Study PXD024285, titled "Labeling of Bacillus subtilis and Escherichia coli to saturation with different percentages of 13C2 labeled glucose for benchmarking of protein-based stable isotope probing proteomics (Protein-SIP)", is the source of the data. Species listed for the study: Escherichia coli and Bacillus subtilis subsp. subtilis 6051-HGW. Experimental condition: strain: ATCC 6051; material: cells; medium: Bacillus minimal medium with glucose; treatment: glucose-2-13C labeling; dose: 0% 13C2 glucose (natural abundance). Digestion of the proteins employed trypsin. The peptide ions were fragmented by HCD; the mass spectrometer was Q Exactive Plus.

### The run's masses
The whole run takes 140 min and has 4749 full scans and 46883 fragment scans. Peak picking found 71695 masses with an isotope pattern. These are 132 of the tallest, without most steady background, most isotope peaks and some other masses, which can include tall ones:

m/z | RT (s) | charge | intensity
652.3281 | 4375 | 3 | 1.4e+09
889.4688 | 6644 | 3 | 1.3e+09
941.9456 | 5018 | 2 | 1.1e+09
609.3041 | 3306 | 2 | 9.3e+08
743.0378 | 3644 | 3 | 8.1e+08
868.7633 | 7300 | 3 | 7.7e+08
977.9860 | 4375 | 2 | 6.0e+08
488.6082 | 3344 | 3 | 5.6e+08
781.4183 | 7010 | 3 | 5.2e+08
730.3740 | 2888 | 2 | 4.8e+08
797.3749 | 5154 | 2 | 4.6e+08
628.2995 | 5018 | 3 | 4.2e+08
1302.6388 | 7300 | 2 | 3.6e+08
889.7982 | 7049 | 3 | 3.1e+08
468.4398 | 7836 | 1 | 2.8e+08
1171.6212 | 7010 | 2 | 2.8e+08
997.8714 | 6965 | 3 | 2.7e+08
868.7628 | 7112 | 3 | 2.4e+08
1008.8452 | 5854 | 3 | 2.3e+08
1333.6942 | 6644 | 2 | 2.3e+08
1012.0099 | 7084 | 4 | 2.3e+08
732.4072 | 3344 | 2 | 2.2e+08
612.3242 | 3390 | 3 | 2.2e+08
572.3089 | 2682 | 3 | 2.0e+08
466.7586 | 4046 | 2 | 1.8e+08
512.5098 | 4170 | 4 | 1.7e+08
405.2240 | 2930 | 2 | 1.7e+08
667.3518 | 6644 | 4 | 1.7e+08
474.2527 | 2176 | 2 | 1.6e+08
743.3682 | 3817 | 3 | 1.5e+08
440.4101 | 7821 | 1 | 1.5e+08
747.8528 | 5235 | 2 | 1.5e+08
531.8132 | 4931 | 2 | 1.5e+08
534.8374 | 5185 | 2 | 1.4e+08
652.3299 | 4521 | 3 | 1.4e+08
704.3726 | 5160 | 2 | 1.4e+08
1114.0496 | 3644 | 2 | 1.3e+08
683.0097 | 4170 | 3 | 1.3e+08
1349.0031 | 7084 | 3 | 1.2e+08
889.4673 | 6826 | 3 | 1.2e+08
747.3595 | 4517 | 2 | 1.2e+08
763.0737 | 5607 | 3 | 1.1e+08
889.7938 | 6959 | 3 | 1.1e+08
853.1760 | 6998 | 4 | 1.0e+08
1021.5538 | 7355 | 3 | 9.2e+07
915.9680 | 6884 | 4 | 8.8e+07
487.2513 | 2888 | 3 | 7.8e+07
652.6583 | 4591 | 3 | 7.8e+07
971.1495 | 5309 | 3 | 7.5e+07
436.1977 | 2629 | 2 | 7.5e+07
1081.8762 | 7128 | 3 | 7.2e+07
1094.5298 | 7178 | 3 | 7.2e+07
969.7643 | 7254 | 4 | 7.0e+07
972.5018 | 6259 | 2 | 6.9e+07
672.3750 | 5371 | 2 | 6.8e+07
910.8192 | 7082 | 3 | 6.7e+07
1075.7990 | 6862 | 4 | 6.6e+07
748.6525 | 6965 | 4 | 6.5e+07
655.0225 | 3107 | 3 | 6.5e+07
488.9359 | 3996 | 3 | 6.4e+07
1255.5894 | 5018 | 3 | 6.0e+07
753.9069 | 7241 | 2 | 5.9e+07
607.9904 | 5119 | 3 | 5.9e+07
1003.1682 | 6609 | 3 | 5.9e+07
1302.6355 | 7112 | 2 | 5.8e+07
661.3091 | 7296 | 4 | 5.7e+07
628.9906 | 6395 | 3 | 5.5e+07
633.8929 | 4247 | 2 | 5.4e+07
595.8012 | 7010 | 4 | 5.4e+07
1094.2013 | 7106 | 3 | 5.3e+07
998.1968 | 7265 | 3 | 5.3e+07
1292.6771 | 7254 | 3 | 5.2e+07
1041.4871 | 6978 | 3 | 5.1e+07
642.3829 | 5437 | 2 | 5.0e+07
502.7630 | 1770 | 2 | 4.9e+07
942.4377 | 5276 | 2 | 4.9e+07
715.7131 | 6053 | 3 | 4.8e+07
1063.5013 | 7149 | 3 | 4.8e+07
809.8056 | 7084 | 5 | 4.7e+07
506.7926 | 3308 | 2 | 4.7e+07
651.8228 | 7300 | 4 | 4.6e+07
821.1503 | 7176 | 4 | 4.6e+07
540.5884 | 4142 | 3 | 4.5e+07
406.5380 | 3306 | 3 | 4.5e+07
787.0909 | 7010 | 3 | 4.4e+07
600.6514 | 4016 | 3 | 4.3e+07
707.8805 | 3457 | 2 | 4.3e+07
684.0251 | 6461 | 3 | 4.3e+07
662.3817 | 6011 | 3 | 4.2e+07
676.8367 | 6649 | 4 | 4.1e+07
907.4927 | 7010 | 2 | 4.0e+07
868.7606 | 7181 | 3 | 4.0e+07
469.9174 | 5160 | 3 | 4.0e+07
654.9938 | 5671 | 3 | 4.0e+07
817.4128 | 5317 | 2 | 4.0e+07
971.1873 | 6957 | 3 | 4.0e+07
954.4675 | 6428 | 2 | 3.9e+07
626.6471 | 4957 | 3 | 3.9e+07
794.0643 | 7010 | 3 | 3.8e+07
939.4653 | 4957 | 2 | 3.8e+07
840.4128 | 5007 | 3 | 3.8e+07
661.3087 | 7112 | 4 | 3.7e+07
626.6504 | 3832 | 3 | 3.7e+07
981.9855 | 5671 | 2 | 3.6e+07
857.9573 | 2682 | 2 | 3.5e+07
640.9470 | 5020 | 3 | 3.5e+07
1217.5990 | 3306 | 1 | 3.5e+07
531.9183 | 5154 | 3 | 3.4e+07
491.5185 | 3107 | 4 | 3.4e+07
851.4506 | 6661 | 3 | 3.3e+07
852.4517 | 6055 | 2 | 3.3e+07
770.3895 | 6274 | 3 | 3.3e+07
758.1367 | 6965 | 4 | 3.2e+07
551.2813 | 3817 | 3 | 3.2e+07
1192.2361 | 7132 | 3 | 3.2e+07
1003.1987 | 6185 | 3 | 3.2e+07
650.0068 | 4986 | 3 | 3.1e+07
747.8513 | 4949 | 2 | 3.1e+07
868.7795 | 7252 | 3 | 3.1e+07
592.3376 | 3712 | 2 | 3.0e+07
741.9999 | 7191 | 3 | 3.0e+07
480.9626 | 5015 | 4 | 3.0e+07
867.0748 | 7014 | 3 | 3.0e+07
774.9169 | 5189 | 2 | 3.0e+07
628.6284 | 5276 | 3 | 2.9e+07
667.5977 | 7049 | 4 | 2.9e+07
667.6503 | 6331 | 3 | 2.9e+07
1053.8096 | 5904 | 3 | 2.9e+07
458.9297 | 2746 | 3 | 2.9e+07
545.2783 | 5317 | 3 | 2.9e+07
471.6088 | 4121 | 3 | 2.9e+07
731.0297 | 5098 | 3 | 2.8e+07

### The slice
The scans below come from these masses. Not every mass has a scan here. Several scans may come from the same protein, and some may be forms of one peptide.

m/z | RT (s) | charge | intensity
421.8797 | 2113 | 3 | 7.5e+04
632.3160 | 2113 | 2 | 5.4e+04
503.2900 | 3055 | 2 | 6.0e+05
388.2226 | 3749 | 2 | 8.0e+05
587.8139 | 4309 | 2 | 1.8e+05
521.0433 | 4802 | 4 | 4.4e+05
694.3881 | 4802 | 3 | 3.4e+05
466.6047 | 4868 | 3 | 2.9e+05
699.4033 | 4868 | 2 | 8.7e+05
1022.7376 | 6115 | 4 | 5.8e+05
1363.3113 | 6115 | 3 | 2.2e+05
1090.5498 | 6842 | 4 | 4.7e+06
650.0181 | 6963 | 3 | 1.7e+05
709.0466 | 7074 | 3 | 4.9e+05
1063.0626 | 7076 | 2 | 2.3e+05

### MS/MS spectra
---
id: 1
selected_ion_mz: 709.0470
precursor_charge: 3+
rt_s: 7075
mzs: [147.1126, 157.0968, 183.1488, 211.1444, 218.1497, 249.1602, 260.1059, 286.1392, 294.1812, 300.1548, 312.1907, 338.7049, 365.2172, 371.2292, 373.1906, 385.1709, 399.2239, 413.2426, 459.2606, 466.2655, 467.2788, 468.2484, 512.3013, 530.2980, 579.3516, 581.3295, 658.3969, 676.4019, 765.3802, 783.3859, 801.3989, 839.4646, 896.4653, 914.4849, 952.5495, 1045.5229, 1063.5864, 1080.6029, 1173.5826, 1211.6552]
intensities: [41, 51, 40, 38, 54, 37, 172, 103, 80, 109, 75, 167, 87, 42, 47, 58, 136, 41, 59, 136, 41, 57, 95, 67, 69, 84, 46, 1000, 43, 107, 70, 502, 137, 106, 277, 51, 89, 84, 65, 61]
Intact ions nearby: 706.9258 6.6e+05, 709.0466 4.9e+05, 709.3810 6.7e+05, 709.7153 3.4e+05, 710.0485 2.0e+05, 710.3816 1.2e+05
Rank 1: VGELIDSSIMQLYPLTFAK (0.99)
Labelled peaks: 147.11 -> y1 | 157.10 -> b2 | 183.15 -> int(PL-CO) | 211.14 -> int(PL) | 218.15 -> y2 | 260.11 -> int(MQ) | 286.14 -> b3 | 294.18 -> int(PLT-H2O) | 300.15 -> int(GEL) | 312.19 -> int(PLT) | 338.70 -> y6 2+ | 365.22 -> y3 | 371.23 -> a4 | 373.19 -> int(IMQ) | 399.22 -> b4 | 459.26 -> int(PLTF) | 466.27 -> y4 | 530.30 -> int(PLTFA) | 579.35 -> y5 | 658.40 -> y6-H2O | 676.40 -> y6 | 783.39 -> b8-H2O | 801.40 -> b8 | 839.46 -> y7 | 896.47 -> b9-H2O | 914.48 -> b9 | 952.55 -> y8 | 1045.52 -> b10 | 1063.59 -> y9-NH3 | 1080.60 -> y9 | 1173.58 -> b11 | 1211.66 -> y10

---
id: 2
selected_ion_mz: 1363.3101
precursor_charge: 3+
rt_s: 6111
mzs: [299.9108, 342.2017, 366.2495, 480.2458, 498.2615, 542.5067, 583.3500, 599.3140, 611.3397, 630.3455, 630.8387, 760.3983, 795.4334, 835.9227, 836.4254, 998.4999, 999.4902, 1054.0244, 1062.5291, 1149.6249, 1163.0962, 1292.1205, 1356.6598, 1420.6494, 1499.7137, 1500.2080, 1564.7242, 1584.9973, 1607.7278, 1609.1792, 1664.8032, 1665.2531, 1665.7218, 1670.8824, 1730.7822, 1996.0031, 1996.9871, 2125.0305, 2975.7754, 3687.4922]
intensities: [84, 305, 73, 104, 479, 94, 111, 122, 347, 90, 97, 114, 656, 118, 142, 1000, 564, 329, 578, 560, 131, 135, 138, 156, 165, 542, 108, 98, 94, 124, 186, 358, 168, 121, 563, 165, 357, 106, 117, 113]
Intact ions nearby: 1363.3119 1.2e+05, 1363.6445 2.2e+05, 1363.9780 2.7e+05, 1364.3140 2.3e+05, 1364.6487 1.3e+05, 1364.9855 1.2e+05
Rank 1: DLISSLMNSESAEEEETVQPEVTYEQPKEPVTPEPR (0.90)
Labelled peaks: 342.20 -> b3 | 498.26 -> y4 | 599.31 -> y5 | 611.34 -> b6-H2O | 630.35 -> y11-H2O 2+ | 630.84 -> y11-NH3 2+ | 760.40 -> b7 | 795.43 -> y7 | 835.92 -> y14 2+ | 836.43 -> y14 2+ iso1 | 998.50 -> y17 2+ | 1054.02 -> y18-NH3 2+ | 1062.53 -> y18 2+ | 1149.62 -> y10 | 1420.65 -> y24 2+ | 1499.71 -> y26 2+ | 1500.21 -> y26 2+ iso1 | 1607.73 -> y28 2+ | 1996.00 -> y17

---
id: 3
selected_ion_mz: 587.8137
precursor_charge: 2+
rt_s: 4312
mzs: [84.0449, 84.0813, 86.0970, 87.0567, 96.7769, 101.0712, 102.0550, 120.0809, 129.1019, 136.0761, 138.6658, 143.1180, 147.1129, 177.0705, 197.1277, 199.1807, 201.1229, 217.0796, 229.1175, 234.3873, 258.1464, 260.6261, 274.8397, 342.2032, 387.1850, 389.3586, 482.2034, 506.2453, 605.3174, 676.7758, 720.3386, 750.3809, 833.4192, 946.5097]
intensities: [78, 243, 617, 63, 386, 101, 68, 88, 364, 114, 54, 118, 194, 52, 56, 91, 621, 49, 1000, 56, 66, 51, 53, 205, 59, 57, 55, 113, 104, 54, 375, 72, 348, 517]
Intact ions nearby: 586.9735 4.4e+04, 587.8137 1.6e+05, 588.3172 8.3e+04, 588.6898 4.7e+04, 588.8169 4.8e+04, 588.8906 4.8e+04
Rank 1: VELLDVTEEK (0.99)
Labelled peaks: 84.04 -> imm(E-H2O) | 84.08 -> imm(K-NH3) | 86.10 -> imm(L/I) | 102.06 -> imm(E) | 129.10 -> y1-H2O | 147.11 -> y1 | 201.12 -> a2 | 229.12 -> b2 | 258.15 -> y2-H2O | 342.20 -> b3 | 387.19 -> y3-H2O | 506.25 -> y4 | 605.32 -> y5 | 720.34 -> y6 | 833.42 -> y7 | 946.51 -> y8

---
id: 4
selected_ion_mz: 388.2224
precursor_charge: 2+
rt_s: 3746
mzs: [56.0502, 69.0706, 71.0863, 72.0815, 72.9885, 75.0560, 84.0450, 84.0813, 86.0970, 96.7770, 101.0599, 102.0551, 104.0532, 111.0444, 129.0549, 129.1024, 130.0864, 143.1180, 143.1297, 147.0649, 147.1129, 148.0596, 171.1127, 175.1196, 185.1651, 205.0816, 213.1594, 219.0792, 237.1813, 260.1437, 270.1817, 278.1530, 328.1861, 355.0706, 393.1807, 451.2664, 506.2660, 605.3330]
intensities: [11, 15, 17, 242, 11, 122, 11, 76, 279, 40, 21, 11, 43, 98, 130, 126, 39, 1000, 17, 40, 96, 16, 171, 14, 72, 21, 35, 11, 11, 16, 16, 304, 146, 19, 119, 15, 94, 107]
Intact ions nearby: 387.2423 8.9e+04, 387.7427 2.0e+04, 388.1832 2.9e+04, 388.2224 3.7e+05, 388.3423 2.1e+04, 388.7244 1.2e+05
Rank 1: GIVLDMK (0.98)
Labelled peaks: 72.08 -> imm(V) | 84.08 -> imm(K-NH3) | 86.10 -> imm(L/I) | 104.05 -> imm(M) | 129.10 -> y1-H2O | 130.09 -> y1-NH3 | 143.12 -> a2 | 147.11 -> y1 | 171.11 -> b2 | 185.17 -> int(IV-CO) | 213.16 -> int(IV) | 260.14 -> y2-H2O | 270.18 -> b3 | 278.15 -> y2 | 328.19 -> int(VLD) | 393.18 -> y3 | 506.27 -> y4 | 605.33 -> y5

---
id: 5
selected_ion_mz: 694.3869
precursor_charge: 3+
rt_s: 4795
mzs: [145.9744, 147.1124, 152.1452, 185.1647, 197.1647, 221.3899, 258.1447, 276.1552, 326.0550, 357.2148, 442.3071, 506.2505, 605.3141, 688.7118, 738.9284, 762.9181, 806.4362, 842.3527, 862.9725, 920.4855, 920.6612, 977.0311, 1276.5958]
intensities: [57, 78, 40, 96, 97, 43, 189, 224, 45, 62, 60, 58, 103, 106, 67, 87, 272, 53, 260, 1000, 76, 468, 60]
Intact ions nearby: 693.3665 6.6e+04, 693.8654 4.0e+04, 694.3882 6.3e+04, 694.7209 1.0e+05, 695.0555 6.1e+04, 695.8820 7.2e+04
Compared with scan 3, this peptide measures about 906.53 Da heavier. The peaks in common include that scan's y1, y4 and y5.
Rank 1: KIDISPPRVELLDVTEEK (0.99)
Labelled peaks: 147.11 -> y1 | 258.14 -> y2-H2O | 276.16 -> y2 | 357.21 -> b3 | 506.25 -> y4 | 605.31 -> y5 | 688.71 -> parent-NH3 3+ | 738.93 -> b13 2+ | 762.92 -> y13 2+ | 806.44 -> y14 2+ | 862.97 -> y15 2+ | 920.49 -> y16 2+ | 977.03 -> y17 2+

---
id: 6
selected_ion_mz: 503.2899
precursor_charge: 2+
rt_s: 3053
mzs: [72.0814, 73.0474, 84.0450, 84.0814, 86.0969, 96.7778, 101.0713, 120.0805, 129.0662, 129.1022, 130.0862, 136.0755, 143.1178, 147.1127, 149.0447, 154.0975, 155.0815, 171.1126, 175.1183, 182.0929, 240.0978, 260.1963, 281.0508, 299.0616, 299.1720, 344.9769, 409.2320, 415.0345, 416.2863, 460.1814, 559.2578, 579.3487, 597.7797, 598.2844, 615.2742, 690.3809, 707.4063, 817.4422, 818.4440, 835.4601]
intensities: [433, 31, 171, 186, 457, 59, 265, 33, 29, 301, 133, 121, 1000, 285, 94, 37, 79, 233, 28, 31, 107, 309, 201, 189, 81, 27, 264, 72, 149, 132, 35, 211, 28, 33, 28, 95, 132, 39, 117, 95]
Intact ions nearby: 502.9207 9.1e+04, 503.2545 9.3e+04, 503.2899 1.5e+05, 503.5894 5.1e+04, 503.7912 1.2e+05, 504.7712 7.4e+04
Rank 1: AVQQYGVLK (0.99)
Labelled peaks: 72.08 -> imm(V) | 84.05 -> imm(Q-NH3) | 84.08 -> imm(K-NH3) | 86.10 -> imm(L/I) | 101.07 -> imm(Q) | 129.10 -> y1-H2O | 130.09 -> y1-NH3 | 136.08 -> imm(Y) | 143.12 -> a2 | 147.11 -> y1 | 171.11 -> b2 | 260.20 -> y2 | 299.17 -> b3 | 416.29 -> y4 | 579.35 -> y5 | 690.38 -> y6-NH3 | 707.41 -> y6 | 818.44 -> y7-NH3 | 835.46 -> y7

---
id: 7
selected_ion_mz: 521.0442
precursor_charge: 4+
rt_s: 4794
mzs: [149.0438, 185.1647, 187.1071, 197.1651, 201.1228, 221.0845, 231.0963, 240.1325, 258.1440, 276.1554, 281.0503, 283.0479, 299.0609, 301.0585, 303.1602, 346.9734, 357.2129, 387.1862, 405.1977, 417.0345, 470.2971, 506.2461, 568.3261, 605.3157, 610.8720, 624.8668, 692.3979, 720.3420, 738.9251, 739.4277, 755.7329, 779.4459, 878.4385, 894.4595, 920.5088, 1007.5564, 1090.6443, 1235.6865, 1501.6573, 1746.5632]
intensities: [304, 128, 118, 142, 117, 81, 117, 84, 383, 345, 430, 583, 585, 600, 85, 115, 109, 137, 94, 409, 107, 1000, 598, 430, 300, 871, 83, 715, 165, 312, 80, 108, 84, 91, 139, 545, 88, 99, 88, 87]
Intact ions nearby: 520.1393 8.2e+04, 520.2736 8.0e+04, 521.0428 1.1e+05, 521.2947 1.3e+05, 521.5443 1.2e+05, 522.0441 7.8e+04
The same neutral mass as scan 5, at another charge and at about the same time. Recurring here: scan 5's b3, b13 2+, y2, y4 and y5.
Rank 1: KIDISPPRVELLDVTEEK (0.99)
Labelled peaks: 201.12 -> int(IS) | 231.10 -> int(TE) | 258.14 -> y2-H2O | 276.16 -> y2 | 303.16 -> y5 2+ | 357.21 -> b3 | 387.19 -> y3-H2O | 405.20 -> y3 | 470.30 -> b4 | 506.25 -> y4 | 568.33 -> b10 2+ | 605.32 -> y5 | 624.87 -> b11 2+ | 720.34 -> y6 | 738.93 -> b13 2+ | 779.45 -> b14-H2O 2+

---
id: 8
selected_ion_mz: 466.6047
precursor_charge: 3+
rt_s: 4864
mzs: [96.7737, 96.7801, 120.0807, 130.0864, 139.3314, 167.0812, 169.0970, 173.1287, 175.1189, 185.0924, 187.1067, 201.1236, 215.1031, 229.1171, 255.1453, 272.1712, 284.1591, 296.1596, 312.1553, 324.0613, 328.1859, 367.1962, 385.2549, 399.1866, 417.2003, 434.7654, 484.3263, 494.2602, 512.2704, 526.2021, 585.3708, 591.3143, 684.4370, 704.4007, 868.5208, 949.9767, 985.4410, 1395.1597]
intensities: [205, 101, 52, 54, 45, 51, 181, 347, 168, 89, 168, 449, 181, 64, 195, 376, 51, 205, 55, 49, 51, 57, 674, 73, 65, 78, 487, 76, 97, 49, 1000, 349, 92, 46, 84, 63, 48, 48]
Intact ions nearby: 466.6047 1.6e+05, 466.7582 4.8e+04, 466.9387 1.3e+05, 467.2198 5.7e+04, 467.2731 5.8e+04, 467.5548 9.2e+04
Rank 1: VDITTPSVTVIPR (0.99)
Labelled peaks: 167.08 -> int(PS-H2O) | 173.13 -> int(VT-CO) | 175.12 -> y1 | 185.09 -> int(PS) | 187.11 -> a2 | 201.12 -> int(VT) | 215.10 -> b2 | 229.12 -> int(DI) | 255.15 -> y2-NH3 | 272.17 -> y2 | 284.16 -> int(PSV) | 328.19 -> b3 | 385.25 -> y3 | 434.77 -> y8 2+ | 484.33 -> y4 | 512.27 -> b5-H2O | 585.37 -> y5 | 684.44 -> y6 | 868.52 -> y8

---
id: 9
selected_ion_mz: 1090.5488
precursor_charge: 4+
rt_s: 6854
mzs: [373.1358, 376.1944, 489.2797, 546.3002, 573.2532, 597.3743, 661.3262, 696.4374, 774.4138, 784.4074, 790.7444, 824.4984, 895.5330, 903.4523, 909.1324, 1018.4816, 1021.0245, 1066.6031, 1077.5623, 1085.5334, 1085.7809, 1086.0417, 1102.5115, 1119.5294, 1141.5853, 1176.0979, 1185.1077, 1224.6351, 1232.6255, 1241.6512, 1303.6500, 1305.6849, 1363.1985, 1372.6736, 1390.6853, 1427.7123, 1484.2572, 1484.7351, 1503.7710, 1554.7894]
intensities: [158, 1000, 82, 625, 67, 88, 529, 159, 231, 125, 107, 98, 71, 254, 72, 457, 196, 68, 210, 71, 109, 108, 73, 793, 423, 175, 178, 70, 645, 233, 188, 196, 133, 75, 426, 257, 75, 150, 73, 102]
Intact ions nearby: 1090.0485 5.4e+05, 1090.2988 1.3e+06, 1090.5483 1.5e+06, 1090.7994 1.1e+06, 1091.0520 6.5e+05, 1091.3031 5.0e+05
Rank 1: no confident match

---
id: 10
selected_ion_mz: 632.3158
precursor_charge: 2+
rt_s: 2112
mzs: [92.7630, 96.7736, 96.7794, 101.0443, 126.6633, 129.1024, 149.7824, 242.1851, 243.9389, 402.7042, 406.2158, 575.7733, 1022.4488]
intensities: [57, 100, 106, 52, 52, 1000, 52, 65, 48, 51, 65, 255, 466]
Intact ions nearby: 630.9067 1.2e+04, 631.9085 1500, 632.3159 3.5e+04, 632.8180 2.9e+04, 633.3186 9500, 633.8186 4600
Rank 1: IKAETDAEMQK (0.90)
Labelled peaks: 129.10 -> y1-H2O | 242.19 -> b2 | 406.22 -> y3 | 575.77 -> y10 2+ | 1022.45 -> y9

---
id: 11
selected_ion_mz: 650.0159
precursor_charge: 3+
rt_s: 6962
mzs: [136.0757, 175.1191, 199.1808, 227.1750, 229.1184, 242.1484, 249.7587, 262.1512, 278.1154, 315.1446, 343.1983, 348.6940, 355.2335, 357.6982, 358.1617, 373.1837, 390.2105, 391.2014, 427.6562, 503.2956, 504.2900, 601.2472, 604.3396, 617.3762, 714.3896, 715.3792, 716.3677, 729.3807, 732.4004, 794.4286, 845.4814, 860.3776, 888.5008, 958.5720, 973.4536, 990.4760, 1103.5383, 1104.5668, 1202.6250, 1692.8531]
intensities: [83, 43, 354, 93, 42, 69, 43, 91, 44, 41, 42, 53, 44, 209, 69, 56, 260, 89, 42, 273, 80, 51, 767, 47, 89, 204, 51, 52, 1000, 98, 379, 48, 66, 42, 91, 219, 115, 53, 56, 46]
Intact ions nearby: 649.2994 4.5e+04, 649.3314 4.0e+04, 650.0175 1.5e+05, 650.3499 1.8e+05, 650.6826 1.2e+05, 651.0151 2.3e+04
Rank 1: LIYNLEDEIIQTLQSR (0.99)
Labelled peaks: 136.08 -> imm(Y) | 175.12 -> y1 | 199.18 -> a2 | 227.18 -> b2 | 242.15 -> int(IQ) | 262.15 -> y2 | 278.12 -> int(YN) | 343.20 -> int(IQT) | 355.23 -> int(IIQ) | 357.70 -> y6-H2O 2+ | 358.16 -> int(LED) | 373.18 -> y3-NH3 | 390.21 -> y3 | 503.30 -> y4 | 504.29 -> b4 | 604.34 -> y5 | 617.38 -> b5 | 714.39 -> y6-H2O | 715.38 -> y6-NH3 | 729.38 -> b6-NH3 | 732.40 -> y6 | 845.48 -> y7 | 958.57 -> y8 | 973.45 -> b8-NH3 | 990.48 -> b8 | 1202.63 -> y10

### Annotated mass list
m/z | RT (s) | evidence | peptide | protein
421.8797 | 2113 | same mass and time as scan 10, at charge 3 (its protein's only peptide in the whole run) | IKAETDAEMQK | yhdX (rests on one peptide)
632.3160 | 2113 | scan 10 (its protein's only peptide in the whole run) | IKAETDAEMQK | yhdX (rests on one peptide)
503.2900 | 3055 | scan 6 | AVQQYGVLK | yukJ
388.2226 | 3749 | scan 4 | GIVLDMK | yukJ
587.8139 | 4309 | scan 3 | VELLDVTEEK | fliY
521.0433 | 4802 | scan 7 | KIDISPPRVELLDVTEEK | fliY
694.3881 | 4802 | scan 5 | KIDISPPRVELLDVTEEK | fliY
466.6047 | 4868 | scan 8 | VDITTPSVTVIPR | fliY
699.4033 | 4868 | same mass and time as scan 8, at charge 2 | VDITTPSVTVIPR | fliY
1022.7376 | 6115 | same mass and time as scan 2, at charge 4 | DLISSLMNSESAEEEETVQPEVTYEQPKEPVTPEPR | fliY
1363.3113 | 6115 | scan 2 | DLISSLMNSESAEEEETVQPEVTYEQPKEPVTPEPR | fliY
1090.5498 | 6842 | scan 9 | unassigned | -
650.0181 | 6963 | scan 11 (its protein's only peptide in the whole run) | LIYNLEDEIIQTLQSR | yueB (rests on one peptide)
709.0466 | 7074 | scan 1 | VGELIDSSIMQLYPLTFAK | fliY
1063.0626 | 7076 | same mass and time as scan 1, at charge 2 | VGELIDSSIMQLYPLTFAK | fliY

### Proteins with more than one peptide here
- Scans 1, 2, 3, 5, 7 and 8: 5 peptides of Flagellar motor switch phosphatase FliY (fliY, P24073). These scans cover residues 64-76, 160-177 and 197-251 of its 378 residues.
- Scans 4 and 6: 2 peptides of Uncharacterized protein YukJ (yukJ, C0SPB1). These scans cover residues 2-17 of its 225 residues.